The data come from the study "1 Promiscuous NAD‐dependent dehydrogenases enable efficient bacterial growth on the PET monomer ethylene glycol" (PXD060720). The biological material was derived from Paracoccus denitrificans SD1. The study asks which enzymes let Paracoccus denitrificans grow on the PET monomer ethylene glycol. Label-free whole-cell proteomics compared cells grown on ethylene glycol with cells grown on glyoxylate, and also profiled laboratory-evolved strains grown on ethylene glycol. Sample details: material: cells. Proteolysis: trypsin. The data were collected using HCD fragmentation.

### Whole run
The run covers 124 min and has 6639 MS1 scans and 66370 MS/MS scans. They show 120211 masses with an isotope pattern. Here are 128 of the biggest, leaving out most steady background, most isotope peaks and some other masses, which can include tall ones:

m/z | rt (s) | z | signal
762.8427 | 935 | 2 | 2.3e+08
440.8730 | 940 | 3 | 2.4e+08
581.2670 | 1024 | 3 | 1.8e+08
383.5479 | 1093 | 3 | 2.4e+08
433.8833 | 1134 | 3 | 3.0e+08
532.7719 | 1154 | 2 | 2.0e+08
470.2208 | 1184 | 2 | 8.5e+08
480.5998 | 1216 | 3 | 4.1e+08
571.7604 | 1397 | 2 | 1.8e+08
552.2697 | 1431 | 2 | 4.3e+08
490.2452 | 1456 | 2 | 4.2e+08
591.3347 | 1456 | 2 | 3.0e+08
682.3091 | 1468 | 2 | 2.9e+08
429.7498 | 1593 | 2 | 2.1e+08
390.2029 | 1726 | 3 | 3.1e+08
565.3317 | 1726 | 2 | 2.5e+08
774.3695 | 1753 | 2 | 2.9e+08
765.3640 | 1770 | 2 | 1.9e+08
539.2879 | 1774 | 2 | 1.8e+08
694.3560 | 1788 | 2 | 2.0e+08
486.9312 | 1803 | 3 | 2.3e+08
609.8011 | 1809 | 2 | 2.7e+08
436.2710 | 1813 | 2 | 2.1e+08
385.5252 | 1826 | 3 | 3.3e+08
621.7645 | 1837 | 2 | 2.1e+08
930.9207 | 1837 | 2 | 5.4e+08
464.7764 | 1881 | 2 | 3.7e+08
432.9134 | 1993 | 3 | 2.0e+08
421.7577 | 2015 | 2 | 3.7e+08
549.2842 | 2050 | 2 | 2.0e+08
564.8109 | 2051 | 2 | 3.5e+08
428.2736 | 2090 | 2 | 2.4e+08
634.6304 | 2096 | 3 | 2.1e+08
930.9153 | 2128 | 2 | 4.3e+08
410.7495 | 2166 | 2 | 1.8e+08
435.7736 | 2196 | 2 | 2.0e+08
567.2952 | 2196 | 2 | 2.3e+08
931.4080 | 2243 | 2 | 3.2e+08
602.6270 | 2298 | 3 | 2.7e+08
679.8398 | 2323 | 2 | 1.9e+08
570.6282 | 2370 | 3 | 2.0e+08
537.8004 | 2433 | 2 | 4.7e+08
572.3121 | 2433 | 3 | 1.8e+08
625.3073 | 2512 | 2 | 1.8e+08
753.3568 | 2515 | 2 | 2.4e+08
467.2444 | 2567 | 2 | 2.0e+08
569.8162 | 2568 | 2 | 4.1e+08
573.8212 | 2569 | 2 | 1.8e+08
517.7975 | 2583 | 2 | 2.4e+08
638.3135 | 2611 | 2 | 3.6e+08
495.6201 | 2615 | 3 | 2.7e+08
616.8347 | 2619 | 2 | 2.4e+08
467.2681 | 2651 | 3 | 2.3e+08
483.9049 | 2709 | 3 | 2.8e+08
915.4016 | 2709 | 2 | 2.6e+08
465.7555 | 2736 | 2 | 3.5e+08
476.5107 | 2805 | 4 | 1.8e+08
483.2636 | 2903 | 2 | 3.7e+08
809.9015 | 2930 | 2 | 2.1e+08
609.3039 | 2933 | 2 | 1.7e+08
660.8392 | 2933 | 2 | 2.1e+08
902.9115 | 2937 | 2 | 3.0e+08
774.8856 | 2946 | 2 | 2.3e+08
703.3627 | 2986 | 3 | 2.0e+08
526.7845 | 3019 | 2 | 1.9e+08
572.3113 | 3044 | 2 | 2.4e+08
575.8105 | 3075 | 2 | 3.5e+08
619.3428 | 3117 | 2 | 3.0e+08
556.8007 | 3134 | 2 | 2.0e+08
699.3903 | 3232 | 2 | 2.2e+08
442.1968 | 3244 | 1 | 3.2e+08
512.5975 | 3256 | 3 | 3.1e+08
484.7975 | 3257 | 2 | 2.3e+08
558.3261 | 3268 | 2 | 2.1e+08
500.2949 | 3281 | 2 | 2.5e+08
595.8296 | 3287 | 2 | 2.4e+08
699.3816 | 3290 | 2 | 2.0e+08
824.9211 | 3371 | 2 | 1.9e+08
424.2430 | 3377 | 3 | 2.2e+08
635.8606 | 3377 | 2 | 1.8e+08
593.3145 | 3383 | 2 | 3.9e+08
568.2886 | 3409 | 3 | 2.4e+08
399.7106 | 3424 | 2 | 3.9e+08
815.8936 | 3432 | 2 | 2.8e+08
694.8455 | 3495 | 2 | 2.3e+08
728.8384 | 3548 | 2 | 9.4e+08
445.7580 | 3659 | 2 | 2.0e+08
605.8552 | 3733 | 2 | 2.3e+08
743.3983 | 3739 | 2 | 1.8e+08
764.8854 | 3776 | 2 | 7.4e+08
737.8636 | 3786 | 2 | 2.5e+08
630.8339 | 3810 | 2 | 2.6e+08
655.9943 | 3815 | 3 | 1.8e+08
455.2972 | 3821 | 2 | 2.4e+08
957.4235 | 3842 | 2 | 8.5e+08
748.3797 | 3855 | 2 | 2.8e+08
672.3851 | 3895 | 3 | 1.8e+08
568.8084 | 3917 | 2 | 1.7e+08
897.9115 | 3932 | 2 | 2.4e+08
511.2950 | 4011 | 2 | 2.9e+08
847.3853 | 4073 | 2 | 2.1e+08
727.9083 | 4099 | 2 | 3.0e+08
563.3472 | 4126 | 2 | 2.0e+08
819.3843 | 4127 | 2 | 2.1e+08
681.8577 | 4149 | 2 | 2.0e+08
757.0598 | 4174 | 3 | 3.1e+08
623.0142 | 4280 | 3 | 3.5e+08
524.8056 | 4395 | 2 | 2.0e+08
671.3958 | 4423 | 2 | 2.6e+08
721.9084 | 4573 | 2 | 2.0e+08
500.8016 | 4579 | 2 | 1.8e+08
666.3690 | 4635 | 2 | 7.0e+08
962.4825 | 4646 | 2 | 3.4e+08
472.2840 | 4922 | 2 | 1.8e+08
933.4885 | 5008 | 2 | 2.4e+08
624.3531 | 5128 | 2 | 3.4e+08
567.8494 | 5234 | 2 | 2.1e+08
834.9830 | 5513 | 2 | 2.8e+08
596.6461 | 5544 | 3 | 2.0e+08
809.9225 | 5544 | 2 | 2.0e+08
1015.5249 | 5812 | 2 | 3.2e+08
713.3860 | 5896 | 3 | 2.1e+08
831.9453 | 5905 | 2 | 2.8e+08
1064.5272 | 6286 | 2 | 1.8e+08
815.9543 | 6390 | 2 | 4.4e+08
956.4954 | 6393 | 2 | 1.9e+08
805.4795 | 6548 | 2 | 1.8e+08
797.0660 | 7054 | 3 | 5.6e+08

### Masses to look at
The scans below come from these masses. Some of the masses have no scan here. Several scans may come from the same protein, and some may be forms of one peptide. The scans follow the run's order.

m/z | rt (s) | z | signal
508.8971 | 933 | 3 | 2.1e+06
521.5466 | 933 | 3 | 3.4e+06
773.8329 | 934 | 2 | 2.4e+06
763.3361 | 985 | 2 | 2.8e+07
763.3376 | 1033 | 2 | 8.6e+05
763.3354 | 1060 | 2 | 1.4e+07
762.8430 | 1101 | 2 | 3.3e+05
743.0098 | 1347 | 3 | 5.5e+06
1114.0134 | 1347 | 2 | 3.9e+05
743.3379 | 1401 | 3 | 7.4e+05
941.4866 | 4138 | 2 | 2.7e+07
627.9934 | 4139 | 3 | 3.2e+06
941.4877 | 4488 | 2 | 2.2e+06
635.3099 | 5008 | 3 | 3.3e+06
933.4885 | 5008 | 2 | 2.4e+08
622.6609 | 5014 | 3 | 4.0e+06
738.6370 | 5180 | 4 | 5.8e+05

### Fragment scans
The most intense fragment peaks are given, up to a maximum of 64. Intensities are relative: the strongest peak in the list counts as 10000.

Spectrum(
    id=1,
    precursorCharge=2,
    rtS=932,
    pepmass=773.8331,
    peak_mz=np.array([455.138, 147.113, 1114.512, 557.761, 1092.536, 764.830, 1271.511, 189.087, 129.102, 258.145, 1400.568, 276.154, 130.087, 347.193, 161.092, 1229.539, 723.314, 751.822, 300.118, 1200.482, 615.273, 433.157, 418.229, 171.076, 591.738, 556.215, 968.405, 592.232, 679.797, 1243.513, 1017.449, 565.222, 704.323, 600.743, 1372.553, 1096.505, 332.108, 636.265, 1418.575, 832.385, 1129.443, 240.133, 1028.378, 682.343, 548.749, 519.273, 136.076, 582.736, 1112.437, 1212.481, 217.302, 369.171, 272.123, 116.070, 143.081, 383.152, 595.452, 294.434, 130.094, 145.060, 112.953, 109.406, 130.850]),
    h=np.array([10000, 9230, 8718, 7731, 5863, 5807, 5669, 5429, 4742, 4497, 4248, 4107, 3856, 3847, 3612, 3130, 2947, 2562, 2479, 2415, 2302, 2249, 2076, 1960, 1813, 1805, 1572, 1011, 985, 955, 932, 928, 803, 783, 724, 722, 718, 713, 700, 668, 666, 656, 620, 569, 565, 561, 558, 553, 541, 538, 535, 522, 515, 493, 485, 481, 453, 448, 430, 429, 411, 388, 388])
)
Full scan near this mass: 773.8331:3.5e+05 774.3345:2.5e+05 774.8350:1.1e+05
Fragment ions: no assignments
Hits: no confident match

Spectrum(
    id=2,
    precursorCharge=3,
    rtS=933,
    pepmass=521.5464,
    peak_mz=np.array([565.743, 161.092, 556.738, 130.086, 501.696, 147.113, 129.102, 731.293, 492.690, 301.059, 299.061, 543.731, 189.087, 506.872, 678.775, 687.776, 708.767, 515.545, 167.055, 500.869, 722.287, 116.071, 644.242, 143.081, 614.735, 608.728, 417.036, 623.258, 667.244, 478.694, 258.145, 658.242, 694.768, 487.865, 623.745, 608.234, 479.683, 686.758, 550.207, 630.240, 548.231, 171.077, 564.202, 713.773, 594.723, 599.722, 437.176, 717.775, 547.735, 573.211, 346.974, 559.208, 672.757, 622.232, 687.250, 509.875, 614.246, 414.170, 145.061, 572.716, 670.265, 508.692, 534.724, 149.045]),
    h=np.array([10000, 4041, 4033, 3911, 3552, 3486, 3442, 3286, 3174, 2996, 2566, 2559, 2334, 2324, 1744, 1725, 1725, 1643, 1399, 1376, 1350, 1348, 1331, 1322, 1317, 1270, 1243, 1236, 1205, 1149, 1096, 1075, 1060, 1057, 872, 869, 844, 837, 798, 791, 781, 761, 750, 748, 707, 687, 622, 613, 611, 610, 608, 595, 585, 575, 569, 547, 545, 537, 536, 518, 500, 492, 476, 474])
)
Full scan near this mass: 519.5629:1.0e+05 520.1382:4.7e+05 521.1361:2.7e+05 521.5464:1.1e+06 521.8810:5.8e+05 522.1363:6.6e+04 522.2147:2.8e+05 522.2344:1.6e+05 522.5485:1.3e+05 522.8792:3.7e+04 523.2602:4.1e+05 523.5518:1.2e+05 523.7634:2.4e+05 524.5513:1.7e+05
Fragment ions: no assignments
Hits: no confident match

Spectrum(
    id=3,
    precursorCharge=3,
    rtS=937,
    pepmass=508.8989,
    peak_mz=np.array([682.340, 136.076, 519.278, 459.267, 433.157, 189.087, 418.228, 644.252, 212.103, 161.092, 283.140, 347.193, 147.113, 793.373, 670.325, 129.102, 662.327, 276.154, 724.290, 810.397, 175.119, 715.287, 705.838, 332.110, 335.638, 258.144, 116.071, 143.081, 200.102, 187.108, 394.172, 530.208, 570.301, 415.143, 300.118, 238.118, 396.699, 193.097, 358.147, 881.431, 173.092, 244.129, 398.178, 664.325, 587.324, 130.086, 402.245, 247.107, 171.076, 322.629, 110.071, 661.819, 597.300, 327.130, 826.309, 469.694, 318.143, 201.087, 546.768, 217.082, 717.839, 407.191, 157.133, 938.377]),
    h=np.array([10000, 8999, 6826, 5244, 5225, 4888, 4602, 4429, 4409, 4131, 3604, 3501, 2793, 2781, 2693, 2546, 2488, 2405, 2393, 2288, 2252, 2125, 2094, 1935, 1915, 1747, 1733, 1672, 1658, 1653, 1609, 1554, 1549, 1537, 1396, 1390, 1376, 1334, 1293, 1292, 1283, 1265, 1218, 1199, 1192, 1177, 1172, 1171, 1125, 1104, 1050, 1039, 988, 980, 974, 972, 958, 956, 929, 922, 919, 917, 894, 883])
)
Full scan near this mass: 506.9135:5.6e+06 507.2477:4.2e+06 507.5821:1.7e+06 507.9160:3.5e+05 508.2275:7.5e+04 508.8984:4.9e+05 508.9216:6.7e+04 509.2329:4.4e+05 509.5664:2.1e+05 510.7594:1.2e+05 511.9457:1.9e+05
Fragment ions: 147.113 [y1], 276.154 [y2], 347.193 [y3], 418.228 [y4], 519.278 [y5], 682.340 [y6], 810.397 [y7], 881.431 [y8], 546.768 [y10++], 189.087 [b2], 433.157 [b4], 530.208 [b5], 644.252 [b6], 715.287 [b7], 129.102 [y1-H2O], 130.086 [y1-NH3], 258.144 [y2-H2O], 664.325 [y6-H2O], 793.373 [y7-NH3], 396.699 [y7-H2O++], 171.076 [b2-H2O], 300.118 [b3-H2O], 415.143 [b4-H2O], 826.309 [b8-NH3], 161.092 [a2], 143.081 [int AA], 173.092 [int TA], 200.102 [int AQ], 201.087 [int AE], 212.103 [int PN], 217.082 [int SE], 244.129 [int TAA], 283.140 [int PNA], 327.130 [int DPN], 332.110 [int SED], 407.191 [int YTAA], 136.076 [imm. Y]
Hits:
* TSEDPNAQYTAAEK | 0.99
From: Extracellular solute-binding protein, family 5 (Pden_1328, A1B1N9)

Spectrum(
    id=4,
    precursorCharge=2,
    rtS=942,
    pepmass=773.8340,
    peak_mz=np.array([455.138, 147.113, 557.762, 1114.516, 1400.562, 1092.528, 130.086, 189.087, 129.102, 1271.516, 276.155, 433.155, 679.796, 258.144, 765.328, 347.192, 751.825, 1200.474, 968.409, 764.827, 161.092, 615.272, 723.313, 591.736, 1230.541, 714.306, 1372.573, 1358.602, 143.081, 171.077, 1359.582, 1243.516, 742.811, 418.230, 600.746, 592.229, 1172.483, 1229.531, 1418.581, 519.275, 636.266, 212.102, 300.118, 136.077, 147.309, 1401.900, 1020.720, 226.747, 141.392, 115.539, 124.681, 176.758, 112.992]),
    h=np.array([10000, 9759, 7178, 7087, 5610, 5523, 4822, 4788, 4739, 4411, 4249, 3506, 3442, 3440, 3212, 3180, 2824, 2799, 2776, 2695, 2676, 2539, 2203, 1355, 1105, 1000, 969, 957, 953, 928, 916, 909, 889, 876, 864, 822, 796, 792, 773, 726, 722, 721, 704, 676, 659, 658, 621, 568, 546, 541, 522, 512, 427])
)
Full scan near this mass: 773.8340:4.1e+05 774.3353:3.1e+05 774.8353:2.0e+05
Compared with scan 3, the neutral mass is about 21.98 Da heavier. The peaks in common include that scan's b2, y1, y2, y3, y4 and y5. Shifted by that mass: that scan's b4 to 455.138.
Fragment ions: 147.113 [y1], 276.155 [y2], 347.192 [y3], 418.230 [y4], 519.275 [y5], 1092.528 [y10], 1229.531 [y11], 615.272 [y11++], 679.796 [y12++], 723.313 [y13++], 189.087 [b2], 455.138 [b4], 1200.474 [b11], 1271.516 [b12], 1400.562 [b13], 129.102 [y1-H2O], 130.086 [y1-NH3], 258.144 [y2-H2O], 714.306 [y13-H2O++], 171.077 [b2-H2O], 300.118 [b3-H2O], 161.092 [a2], 1172.483 [a11], 1243.516 [a12], 764.827 [prec-H2O++], 765.328 [prec-NH3++], 143.081 [int AA], 212.102 [int PN], 136.077 [imm. Y], 1230.541 [y11 isotope]
Hits:
* TSEDPNAQYTAAEK with a sodium ion in place of a proton (+21.982 Da) (unlocalised) | 0.90
From: Extracellular solute-binding protein, family 5 (Pden_1328, A1B1N9)

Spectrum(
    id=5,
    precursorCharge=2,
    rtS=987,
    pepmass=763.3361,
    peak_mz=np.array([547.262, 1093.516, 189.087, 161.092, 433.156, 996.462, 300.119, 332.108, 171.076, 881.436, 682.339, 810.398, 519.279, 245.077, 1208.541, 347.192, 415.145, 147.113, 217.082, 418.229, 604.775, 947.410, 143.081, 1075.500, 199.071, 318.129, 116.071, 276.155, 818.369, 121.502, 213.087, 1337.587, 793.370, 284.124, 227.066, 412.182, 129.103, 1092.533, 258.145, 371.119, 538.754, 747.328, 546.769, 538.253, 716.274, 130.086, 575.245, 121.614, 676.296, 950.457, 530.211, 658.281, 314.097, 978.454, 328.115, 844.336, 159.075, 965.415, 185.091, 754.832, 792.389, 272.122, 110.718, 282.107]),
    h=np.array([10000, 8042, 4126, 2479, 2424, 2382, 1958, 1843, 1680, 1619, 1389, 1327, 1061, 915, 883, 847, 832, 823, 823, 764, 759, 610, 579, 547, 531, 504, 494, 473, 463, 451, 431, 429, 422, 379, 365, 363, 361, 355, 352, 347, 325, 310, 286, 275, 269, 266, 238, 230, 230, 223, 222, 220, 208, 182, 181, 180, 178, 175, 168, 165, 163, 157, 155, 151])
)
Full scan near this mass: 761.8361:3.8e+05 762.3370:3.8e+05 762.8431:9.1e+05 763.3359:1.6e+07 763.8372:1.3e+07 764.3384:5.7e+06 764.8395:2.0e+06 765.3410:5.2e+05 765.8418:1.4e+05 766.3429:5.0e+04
Relative to scan 3, the neutral mass is about 0.98 Da heavier. Shared peaks include that scan's y1, y2, y3, y4, y5, y6, y7 and y8. Shifted by that mass, divided by the ion's charge: that scan's b7 to 716.274, y10++ to 547.262.
Fragment ions: 147.113 [y1], 276.155 [y2], 347.192 [y3], 418.229 [y4], 519.279 [y5], 682.339 [y6], 810.398 [y7], 881.436 [y8], 996.462 [y9], 1093.516 [y10], 547.262 [y10++], 1208.541 [y11], 604.775 [y11++], 1337.587 [y12], 189.087 [b2], 318.129 [b3], 433.156 [b4], 530.211 [b5], 716.274 [b7], 844.336 [b8], 129.103 [y1-H2O], 130.086 [y1-NH3], 258.145 [y2-H2O], 792.389 [y7-H2O], 793.370 [y7-NH3], 978.454 [y9-H2O], 1075.500 [y10-H2O], 538.253 [y10-H2O++], 171.076 [b2-H2O], 300.119 [b3-H2O], 415.145 [b4-H2O], 161.092 [a2], 143.081 [int AA], 185.091 [int DP-CO], 199.071 [int SE-H2O], 213.087 [int DP], 217.082 [int SE], 227.066 [int ED-H2O], 245.077 [int ED], 272.122 [int AAE], 284.124 [int PN[Deamidated]A], 314.097 [int SED-H2O], 328.115 [int DPN[Deamidated]], 332.108 [int SED], 412.182 [int PN[Deamidated]AQ], 575.245 [int PN[Deamidated]AQY], 676.296 [int PN[Deamidated]AQYT], 538.754 [y10-H2O++ isotope]
Hits:
* TSEDPN[Deamidated]AQYTAAEK | 0.99
From: Extracellular solute-binding protein, family 5 (Pden_1328, A1B1N9)

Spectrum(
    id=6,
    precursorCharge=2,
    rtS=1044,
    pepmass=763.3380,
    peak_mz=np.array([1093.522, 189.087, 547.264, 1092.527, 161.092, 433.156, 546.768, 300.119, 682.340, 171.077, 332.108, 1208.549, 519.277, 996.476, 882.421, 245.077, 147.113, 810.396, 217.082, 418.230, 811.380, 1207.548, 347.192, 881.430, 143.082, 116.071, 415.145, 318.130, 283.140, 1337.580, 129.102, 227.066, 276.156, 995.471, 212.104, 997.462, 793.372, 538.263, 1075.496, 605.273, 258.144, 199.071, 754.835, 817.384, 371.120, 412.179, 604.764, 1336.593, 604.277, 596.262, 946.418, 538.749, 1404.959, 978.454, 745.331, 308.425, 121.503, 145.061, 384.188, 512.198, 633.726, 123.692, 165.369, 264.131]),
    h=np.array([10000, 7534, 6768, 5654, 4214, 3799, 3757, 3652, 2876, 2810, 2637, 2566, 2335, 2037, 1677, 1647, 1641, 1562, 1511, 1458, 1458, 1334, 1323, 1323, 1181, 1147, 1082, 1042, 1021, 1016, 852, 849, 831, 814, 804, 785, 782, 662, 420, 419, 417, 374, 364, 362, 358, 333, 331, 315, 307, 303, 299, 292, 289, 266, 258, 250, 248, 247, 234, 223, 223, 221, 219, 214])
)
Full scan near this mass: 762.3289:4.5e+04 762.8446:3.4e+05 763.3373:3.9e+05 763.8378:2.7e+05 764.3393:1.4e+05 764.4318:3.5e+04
The same precursor as scan 5. Recurring here: that scan's y5, y6, y7, y8, y10, y10++, y11 and y12.
Fragment ions: 147.113 [y1], 276.156 [y2], 347.192 [y3], 418.230 [y4], 519.277 [y5], 682.340 [y6], 810.396 [y7], 881.430 [y8], 1093.522 [y10], 547.264 [y10++], 1208.549 [y11], 1337.580 [y12], 189.087 [b2], 318.130 [b3], 433.156 [b4], 129.102 [y1-H2O], 258.144 [y2-H2O], 793.372 [y7-NH3], 978.454 [y9-H2O], 1075.496 [y10-H2O], 538.749 [y10-NH3++], 596.262 [y11-NH3++], 171.077 [b2-H2O], 300.119 [b3-H2O], 415.145 [b4-H2O], 512.198 [b5-H2O], 161.092 [a2], 143.082 [int AA], 199.071 [int SE-H2O], 217.082 [int SE], 227.066 [int ED-H2O], 245.077 [int ED], 332.108 [int SED]
Hits:
* TSEDPN[Deamidated]AQYTAAEK | 0.95
From: Extracellular solute-binding protein, family 5 (Pden_1328, A1B1N9)

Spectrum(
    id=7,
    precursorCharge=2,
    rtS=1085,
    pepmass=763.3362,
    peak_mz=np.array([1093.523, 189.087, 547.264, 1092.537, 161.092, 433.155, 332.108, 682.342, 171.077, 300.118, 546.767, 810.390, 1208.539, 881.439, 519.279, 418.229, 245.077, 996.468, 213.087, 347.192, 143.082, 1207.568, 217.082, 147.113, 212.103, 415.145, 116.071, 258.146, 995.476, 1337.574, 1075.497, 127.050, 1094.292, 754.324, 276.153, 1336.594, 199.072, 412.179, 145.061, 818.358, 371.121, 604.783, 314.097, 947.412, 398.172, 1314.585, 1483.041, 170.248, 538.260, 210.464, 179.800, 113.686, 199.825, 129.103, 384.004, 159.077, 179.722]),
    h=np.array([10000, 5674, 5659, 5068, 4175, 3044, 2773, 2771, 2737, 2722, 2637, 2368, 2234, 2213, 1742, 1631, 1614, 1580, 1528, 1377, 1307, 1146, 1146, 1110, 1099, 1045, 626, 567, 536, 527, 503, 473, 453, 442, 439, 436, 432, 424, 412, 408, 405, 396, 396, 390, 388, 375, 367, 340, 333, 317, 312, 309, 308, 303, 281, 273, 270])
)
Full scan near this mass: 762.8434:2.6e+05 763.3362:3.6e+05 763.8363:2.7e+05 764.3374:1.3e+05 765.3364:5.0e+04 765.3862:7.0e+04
Same precursor as scan 5, but 2 min later. Shared peaks include scan 5's y7, y8, y9, y10, y10++, y11, y11++ and y12.
Fragment ions: 147.113 [y1], 276.153 [y2], 347.192 [y3], 418.229 [y4], 519.279 [y5], 682.342 [y6], 810.390 [y7], 881.439 [y8], 996.468 [y9], 1093.523 [y10], 547.264 [y10++], 1208.539 [y11], 604.783 [y11++], 1337.574 [y12], 189.087 [b2], 433.155 [b4], 129.103 [y1-H2O], 258.146 [y2-H2O], 1075.497 [y10-H2O], 538.260 [y10-H2O++], 171.077 [b2-H2O], 300.118 [b3-H2O], 415.145 [b4-H2O], 161.092 [a2], 754.324 [prec-H2O++], 143.082 [int AA], 199.072 [int SE-H2O], 213.087 [int DP], 217.082 [int SE], 245.077 [int ED], 314.097 [int SED-H2O], 332.108 [int SED], 412.179 [int PN[Deamidated]AQ]
Hits:
* TSEDPN[Deamidated]AQYTAAEK | 0.98
From: Extracellular solute-binding protein, family 5 (Pden_1328, A1B1N9)

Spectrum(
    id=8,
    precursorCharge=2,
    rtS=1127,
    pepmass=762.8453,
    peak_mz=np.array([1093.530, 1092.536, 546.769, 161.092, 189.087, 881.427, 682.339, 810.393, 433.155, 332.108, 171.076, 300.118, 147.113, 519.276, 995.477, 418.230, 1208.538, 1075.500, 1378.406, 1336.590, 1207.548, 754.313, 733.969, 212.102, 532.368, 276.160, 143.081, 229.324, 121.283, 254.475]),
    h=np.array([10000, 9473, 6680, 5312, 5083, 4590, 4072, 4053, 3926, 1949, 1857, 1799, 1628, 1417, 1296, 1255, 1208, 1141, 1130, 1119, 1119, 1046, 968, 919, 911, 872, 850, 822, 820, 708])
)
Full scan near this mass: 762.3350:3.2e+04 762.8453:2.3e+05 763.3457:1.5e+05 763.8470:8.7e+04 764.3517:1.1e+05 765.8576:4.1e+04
Same neutral mass as scan 3, at another charge, but 3 min later. Recurring here: scan 3's y1, y2, y4, y5, y6, y7, y8 and y10++.
Fragment ions: 147.113 [y1], 276.160 [y2], 418.230 [y4], 519.276 [y5], 682.339 [y6], 810.393 [y7], 881.427 [y8], 995.477 [y9], 1092.536 [y10], 546.769 [y10++], 1207.548 [y11], 1336.590 [y12], 189.087 [b2], 433.155 [b4], 1075.500 [y10-NH3], 171.076 [b2-H2O], 300.118 [b3-H2O], 161.092 [a2], 143.081 [int AA], 212.102 [int PN], 332.108 [int SED], 1093.530 [y10 isotope]
Hits:
* TSEDPNAQYTAAEK | 0.99
From: Extracellular solute-binding protein, family 5 (Pden_1328, A1B1N9)

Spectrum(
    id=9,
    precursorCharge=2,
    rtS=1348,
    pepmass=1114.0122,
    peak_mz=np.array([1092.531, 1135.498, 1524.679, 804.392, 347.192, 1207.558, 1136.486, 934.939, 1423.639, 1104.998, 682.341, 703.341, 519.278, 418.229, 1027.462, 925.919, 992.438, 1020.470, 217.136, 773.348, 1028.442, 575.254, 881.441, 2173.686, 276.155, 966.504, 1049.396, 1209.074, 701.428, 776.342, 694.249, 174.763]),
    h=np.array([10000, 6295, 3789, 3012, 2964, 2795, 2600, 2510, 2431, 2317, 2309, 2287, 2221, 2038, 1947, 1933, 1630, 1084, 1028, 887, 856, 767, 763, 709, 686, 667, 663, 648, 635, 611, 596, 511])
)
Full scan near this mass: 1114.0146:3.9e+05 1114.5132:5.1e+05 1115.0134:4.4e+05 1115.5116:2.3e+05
Relative to scan 8, the neutral mass is about 702.33 Da heavier. The peaks in common include that scan's y2, y4, y5, y6, y8, y10 and y11. Shifted by that mass: scan 8's b4 to 1135.498 (b10 here).
Fragment ions: 276.155 [y2], 347.192 [y3], 418.229 [y4], 519.278 [y5], 682.341 [y6], 881.441 [y8], 1092.531 [y10], 1207.558 [y11], 1423.639 [y13], 1524.679 [y14], 575.254 [b5], 703.341 [b6], 804.392 [b7], 1020.470 [b9], 1135.498 [b10], 773.348 [b14++], 925.919 [y17-NH3++], 217.136 [a2], 1104.998 [prec-H2O++]
Hits:
* LMDQSKTSEDPNAQYTAAEK | 0.99
From: Extracellular solute-binding protein, family 5 (Pden_1328, A1B1N9)

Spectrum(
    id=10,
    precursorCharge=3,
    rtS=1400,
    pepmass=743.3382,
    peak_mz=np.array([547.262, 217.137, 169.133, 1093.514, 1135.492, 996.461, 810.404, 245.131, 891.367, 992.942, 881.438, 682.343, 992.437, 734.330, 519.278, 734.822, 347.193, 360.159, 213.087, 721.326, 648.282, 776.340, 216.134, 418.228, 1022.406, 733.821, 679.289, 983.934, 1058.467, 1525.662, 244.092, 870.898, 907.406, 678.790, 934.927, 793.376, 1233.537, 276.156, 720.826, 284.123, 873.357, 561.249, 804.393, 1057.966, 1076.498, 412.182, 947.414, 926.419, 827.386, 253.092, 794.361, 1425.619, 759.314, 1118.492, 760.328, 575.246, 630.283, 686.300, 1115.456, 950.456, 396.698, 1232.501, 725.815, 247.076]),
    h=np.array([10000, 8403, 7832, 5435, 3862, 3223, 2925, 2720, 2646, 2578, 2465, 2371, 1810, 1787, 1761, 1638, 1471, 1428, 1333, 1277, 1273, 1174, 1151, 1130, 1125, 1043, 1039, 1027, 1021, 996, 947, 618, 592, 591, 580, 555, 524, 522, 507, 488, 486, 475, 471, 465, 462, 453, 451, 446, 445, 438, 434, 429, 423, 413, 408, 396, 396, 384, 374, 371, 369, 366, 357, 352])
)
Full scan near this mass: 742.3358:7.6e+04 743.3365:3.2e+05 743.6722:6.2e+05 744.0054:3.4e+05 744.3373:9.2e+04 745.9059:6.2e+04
Relative to scan 9, this peptide measures about 0.98 Da heavier. Recurring here: scan 9's b7, b10, y2, y3, y4, y5, y6 and y8. Moved by the same mass: scan 9's y10 to 1093.514, y14 to 1525.662.
Fragment ions: 276.156 [y2], 347.193 [y3], 418.228 [y4], 519.278 [y5], 682.343 [y6], 810.404 [y7], 881.438 [y8], 996.461 [y9], 1093.514 [y10], 547.262 [y10++], 1525.662 [y14], 827.386 [y15++], 870.898 [y16++], 934.927 [y17++], 992.437 [y18++], 1057.966 [y19++], 245.131 [b2], 360.159 [b3], 575.246 [b5], 804.393 [b7], 1135.492 [b10], 793.376 [y7-NH3], 396.698 [y7-H2O++], 1076.498 [y10-NH3], 926.419 [y17-NH3++], 983.934 [y18-NH3++], 217.137 [a2], 213.087 [int DP], 216.134 [int SK], 244.092 [int DQ], 247.076 [int MD], 284.123 [int PN[Deamidated]A], 412.182 [int PN[Deamidated]AQ], 992.942 [y18++ isotope], 1058.467 [y19++ isotope]
Hits:
* LMDQSKTSEDPN[Deamidated]AQYTAAEK | 0.99
From: Extracellular solute-binding protein, family 5 (Pden_1328, A1B1N9)

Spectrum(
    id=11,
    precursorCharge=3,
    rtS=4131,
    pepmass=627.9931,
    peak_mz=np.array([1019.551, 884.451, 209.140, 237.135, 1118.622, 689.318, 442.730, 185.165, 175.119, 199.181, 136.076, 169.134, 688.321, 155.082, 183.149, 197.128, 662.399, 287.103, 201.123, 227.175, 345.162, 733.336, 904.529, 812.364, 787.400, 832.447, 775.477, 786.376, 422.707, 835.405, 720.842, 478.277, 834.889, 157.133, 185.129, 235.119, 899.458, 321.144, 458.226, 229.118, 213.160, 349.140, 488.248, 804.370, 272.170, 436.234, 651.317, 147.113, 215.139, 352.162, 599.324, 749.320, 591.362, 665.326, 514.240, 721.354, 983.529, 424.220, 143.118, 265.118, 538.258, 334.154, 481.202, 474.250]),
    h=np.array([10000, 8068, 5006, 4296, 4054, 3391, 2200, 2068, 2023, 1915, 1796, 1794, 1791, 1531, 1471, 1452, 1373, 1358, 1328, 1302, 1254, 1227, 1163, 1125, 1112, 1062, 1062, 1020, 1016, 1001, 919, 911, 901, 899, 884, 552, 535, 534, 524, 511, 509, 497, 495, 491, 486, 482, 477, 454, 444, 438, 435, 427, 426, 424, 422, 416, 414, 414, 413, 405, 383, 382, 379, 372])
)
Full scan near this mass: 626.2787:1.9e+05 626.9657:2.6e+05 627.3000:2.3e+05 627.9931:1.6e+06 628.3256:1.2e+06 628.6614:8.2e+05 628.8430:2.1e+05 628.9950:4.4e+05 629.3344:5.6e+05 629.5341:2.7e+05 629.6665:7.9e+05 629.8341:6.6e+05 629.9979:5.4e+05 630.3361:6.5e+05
Fragment ions: 147.113 [y1], 688.321 [y5], 787.400 [y6], 884.451 [y7], 442.730 [y7++], 983.529 [y8], 227.175 [b2], 689.318 [b6], 786.376 [b7], 899.458 [b8], 199.181 [a2], 488.248 [int PVYQ], 651.317 [int PVYQY], 136.076 [imm. Y]
Hits:
* ILAEDM[Oxidation]PLVPVYQYSK | 0.99
From: Extracellular solute-binding protein, family 5 (Pden_1328, A1B1N9)
Apparently also in the isolation window: HVDELAIVFGR [z=2] - 175.119 [y1], 237.135 [b2], 352.162 [b3], 478.277 [y4], 481.202 [b4], 591.362 [y5], 662.399 [y6], 665.326 [b6], 904.529 [y8], 1019.551 [y9], 1118.622 [y10]

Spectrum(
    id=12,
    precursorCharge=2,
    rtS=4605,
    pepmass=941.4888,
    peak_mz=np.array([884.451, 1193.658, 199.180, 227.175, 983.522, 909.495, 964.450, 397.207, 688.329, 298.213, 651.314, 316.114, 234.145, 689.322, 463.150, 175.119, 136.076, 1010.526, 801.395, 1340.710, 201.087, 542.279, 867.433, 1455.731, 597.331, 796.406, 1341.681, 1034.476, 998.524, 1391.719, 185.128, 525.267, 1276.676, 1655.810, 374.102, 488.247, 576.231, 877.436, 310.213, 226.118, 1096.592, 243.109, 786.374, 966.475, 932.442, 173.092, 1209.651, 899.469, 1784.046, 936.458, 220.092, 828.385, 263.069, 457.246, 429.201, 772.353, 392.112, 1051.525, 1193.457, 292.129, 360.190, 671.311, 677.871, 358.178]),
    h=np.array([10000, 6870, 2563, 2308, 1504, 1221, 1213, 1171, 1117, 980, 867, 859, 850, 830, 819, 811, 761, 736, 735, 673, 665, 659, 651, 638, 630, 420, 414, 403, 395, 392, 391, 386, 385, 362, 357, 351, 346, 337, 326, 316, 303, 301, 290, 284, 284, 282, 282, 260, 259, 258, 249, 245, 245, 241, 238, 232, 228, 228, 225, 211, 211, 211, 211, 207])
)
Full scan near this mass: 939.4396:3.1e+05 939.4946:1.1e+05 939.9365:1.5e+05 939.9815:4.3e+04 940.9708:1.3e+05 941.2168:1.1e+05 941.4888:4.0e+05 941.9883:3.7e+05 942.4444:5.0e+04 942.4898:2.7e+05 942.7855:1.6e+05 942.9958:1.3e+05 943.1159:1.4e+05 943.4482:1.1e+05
The same neutral mass as scan 11, in a different charge state, but 8 min later. Recurring here: scan 11's b2, b6, b7, b8, y5, y7 and y8.
Fragment ions: 234.145 [y2], 397.207 [y3], 525.267 [y4], 688.329 [y5], 884.451 [y7], 983.522 [y8], 1096.592 [y9], 1193.658 [y10], 597.331 [y10++], 1340.710 [y11], 1455.731 [y12], 1655.810 [y14], 227.175 [b2], 298.213 [b3], 542.279 [b5], 689.322 [b6], 786.374 [b7], 899.469 [b8], 998.524 [b9], 867.433 [y7-NH3], 966.475 [y8-NH3], 1391.719 [y12-CH4SO], 671.311 [b6-H2O], 199.180 [a2], 909.495 [prec-CH4SO++], 173.092 [int AE-CO], 185.128 [int LA], 201.087 [int AE], 263.069 [int DM[Oxidation]], 292.129 [int YQ], 310.213 [int PLV], 316.114 [int AED], 358.178 [int M[Oxidation]PL], 360.190 [int PVY], 374.102 [int EDM[Oxidation]-H2O], 392.112 [int EDM[Oxidation]], 429.201 [int LAED], 457.246 [int M[Oxidation]PLV], 463.150 [int AEDM[Oxidation]], 488.247 [int PVYQ], 651.314 [int PVYQY], 136.076 [imm. Y]
Hits:
* ILAEDM[Oxidation]PLVPVYQYSK | 0.99
From: Extracellular solute-binding protein, family 5 (Pden_1328, A1B1N9)

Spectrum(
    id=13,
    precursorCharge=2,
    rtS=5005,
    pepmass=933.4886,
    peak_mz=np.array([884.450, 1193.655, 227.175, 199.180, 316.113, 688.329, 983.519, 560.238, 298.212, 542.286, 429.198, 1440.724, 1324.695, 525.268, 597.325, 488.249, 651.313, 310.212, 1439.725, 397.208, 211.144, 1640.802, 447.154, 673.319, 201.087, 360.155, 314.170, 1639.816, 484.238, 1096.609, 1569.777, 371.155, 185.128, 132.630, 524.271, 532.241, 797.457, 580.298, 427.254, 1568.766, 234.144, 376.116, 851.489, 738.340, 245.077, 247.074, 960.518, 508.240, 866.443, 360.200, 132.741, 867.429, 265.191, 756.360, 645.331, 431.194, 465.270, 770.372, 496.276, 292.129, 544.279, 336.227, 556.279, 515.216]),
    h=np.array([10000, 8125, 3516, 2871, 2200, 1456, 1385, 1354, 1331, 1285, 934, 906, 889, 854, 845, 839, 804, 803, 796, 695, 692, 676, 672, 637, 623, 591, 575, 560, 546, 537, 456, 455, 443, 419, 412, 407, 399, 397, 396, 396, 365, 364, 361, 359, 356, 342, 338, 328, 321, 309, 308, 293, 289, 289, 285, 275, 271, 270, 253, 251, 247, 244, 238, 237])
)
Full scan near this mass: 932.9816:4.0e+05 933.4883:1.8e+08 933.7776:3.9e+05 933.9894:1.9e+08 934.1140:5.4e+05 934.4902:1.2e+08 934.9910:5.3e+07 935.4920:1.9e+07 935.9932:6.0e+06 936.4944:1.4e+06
Compared with scan 11, the neutral mass is about 15.99 Da lighter. The peaks in common include scan 11's b2, y5, y7 and y8. Shifted by that mass: that scan's b6 to 673.319, b7 to 770.372.
Fragment ions: 234.144 [y2], 397.208 [y3], 525.268 [y4], 688.329 [y5], 884.450 [y7], 983.519 [y8], 1096.609 [y9], 1193.655 [y10], 1324.695 [y11], 1439.725 [y12], 1568.766 [y13], 1639.816 [y14], 227.175 [b2], 298.212 [b3], 427.254 [b4], 542.286 [b5], 673.319 [b6], 770.372 [b7], 508.240 [y4-NH3], 866.443 [y7-H2O], 867.429 [y7-NH3], 524.271 [b5-H2O], 199.180 [a2], 645.331 [a6], 185.128 [int LA], 201.087 [int AE], 211.144 [int PL], 245.077 [int ED], 247.074 [int DM], 292.129 [int YQ], 310.212 [int PLV], 314.170 [int LAE], 316.113 [int AED], 376.116 [int EDM], 429.198 [int LAED], 447.154 [int AEDM], 488.249 [int PVYQ], 651.313 [int PVYQY], 738.340 [int PVYQYS], 1440.724 [y12 isotope], 1569.777 [y13 isotope]
Hits:
* ILAEDMPLVPVYQYSK | 0.99
From: Extracellular solute-binding protein, family 5 (Pden_1328, A1B1N9)

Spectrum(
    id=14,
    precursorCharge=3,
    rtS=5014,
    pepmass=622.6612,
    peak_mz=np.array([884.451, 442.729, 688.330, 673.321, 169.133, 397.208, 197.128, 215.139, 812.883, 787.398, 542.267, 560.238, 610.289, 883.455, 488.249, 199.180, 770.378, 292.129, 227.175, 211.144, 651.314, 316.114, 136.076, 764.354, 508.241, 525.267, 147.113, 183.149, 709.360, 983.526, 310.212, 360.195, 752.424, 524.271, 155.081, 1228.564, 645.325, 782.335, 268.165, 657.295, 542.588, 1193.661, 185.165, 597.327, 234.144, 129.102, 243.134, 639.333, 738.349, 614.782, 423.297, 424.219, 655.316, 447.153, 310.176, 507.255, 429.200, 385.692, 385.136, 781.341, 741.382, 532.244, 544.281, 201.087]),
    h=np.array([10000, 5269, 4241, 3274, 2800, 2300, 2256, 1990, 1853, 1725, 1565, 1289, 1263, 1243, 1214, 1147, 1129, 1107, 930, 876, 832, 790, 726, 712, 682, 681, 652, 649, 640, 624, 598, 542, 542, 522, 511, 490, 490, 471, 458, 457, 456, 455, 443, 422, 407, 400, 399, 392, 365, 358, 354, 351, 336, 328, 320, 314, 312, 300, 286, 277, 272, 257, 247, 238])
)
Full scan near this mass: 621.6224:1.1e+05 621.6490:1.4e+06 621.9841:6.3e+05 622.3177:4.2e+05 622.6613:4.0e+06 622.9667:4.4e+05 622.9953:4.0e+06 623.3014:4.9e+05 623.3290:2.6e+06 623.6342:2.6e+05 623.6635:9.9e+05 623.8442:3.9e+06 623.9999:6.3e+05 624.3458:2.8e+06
The same neutral mass as scan 13, in a different charge state and at about the same time. The peaks in common include that scan's b7, y2, y3, y4, y5, y7, y8 and y10.
Fragment ions: 147.113 [y1], 234.144 [y2], 397.208 [y3], 525.267 [y4], 688.330 [y5], 787.398 [y6], 884.451 [y7], 442.729 [y7++], 983.526 [y8], 1193.661 [y10], 597.327 [y10++], 227.175 [b2], 673.321 [b6], 770.378 [b7], 883.455 [b8], 129.102 [y1-H2O], 507.255 [y4-H2O], 508.241 [y4-NH3], 385.692 [y6-NH3++], 524.271 [b5-H2O], 655.316 [b6-H2O], 199.180 [a2], 645.325 [a6], 169.133 [int VP-CO], 183.149 [int PL-CO], 197.128 [int VP], 201.087 [int AE], 211.144 [int PL], 292.129 [int YQ], 310.212 [int PLV], 316.114 [int AED], 360.195 [int PVY], 429.200 [int LAED], 447.153 [int AEDM], 488.249 [int PVYQ], 651.314 [int PVYQY], 738.349 [int PVYQYS], 136.076 [imm. Y]
Hits:
* ILAEDMPLVPVYQYSK | 0.99
From: Extracellular solute-binding protein, family 5 (Pden_1328, A1B1N9)

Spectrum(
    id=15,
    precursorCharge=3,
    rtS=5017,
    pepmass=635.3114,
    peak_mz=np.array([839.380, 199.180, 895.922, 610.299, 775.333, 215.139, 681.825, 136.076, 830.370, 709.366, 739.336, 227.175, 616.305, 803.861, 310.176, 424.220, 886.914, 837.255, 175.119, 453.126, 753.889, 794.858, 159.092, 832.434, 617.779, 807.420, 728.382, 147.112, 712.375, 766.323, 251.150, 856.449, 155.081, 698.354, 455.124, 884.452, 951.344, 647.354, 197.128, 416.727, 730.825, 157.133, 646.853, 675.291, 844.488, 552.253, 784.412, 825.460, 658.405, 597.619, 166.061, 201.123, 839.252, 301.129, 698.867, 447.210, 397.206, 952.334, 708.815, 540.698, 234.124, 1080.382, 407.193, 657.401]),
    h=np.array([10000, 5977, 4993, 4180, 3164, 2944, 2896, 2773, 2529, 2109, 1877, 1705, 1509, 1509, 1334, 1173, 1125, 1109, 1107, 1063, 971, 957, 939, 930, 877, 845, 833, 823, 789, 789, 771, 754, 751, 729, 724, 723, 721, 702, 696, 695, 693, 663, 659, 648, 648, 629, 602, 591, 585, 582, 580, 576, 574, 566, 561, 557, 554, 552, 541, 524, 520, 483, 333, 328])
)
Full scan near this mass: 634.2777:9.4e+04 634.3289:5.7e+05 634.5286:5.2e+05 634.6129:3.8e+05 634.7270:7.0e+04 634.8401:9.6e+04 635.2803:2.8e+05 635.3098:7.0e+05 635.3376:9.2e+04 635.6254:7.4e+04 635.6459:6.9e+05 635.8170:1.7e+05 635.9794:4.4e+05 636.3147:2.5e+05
Fragment ions: no assignments
Hits: not identified

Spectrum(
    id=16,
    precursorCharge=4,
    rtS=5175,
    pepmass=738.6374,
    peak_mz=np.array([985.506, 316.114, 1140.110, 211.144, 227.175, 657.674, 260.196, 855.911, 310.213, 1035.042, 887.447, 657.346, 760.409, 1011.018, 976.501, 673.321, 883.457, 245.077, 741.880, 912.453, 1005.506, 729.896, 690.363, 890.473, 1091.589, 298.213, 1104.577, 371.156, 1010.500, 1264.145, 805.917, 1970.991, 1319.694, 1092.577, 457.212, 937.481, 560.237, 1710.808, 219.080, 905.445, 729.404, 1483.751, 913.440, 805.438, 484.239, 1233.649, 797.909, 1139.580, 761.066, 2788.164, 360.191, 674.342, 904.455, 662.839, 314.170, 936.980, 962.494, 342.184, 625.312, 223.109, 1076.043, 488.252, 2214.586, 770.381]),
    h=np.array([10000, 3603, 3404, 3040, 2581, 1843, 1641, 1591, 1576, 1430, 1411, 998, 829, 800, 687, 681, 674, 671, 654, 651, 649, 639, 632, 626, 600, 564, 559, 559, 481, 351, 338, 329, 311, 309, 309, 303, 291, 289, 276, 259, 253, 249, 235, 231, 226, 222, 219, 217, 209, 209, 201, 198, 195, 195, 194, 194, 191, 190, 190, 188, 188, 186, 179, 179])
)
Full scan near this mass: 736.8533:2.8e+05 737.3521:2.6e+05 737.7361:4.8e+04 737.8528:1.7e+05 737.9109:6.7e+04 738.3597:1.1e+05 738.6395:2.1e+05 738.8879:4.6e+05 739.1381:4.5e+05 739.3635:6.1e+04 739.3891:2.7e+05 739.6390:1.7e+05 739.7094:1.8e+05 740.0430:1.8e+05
Relative to scan 13, the neutral mass is about 1085.56 Da heavier. Recurring here: scan 13's b2, b3, b6 and b7. Moved by the same mass: scan 13's y2 to 1319.694 (y11 here).
Fragment ions: 260.196 [y2], 890.473 [y7], 1005.506 [y8], 1104.577 [y9], 1319.694 [y11], 741.880 [y12++], 805.917 [y13++], 887.447 [y14++], 936.980 [y15++], 985.506 [y16++], 657.346 [y16+++], 1035.042 [y17++], 690.363 [y17+++], 1091.589 [y18++], 1140.110 [y19++], 760.409 [y19+++], 227.175 [b2], 298.213 [b3], 673.321 [b6], 770.381 [b7], 883.457 [b8], 976.501 [y16-H2O++], 211.144 [int PL], 245.077 [int ED], 310.213 [int PLV], 314.170 [int LAE], 316.114 [int AED], 342.184 [int MPL], 360.191 [int PVY], 457.212 [int DMPL], 488.252 [int PVYQ], 937.481 [y15++ isotope]
Hits:
* ILAEDMPLVPVYQYSKVDMIRDDIK | 0.99
From: Extracellular solute-binding protein, family 5 (Pden_1328, A1B1N9)

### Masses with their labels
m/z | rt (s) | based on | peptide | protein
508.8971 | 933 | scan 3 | TSEDPNAQYTAAEK | Extracellular solute-binding protein, family 5 (A1B1N9)
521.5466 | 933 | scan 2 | unknown | -
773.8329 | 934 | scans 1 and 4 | TSEDPNAQYTAAEK plus a sodium ion in place of a proton (+21.982 Da), site not determined | Extracellular solute-binding protein, family 5 (A1B1N9)
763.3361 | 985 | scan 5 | TSEDPN[Deamidated]AQYTAAEK | Extracellular solute-binding protein, family 5 (A1B1N9)
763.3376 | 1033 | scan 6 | TSEDPN[Deamidated]AQYTAAEK | Extracellular solute-binding protein, family 5 (A1B1N9)
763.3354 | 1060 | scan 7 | TSEDPN[Deamidated]AQYTAAEK | Extracellular solute-binding protein, family 5 (A1B1N9)
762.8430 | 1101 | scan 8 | TSEDPNAQYTAAEK | Extracellular solute-binding protein, family 5 (A1B1N9)
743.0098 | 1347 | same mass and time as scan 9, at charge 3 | LMDQSKTSEDPNAQYTAAEK | Extracellular solute-binding protein, family 5 (A1B1N9)
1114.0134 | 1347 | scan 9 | LMDQSKTSEDPNAQYTAAEK | Extracellular solute-binding protein, family 5 (A1B1N9)
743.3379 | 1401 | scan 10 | LMDQSKTSEDPN[Deamidated]AQYTAAEK | Extracellular solute-binding protein, family 5 (A1B1N9)
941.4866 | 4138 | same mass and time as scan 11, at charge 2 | ILAEDM[Oxidation]PLVPVYQYSK | Extracellular solute-binding protein, family 5 (A1B1N9)
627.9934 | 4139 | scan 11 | ILAEDM[Oxidation]PLVPVYQYSK | Extracellular solute-binding protein, family 5 (A1B1N9)
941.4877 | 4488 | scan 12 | ILAEDM[Oxidation]PLVPVYQYSK | Extracellular solute-binding protein, family 5 (A1B1N9)
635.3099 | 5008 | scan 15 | unknown | -
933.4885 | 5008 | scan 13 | ILAEDMPLVPVYQYSK | Extracellular solute-binding protein, family 5 (A1B1N9)
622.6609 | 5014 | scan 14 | ILAEDMPLVPVYQYSK | Extracellular solute-binding protein, family 5 (A1B1N9)
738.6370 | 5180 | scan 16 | ILAEDMPLVPVYQYSKVDMIRDDIK | Extracellular solute-binding protein, family 5 (A1B1N9)

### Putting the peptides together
- Scans 3, 4, 5, 6, 7, 8, 9, 10, 11, 12, 13, 14 and 16: 4 peptides of Extracellular solute-binding protein, family 5 (Pden_1328, A1B1N9). These scans cover residues 469-513 of its 534 residues.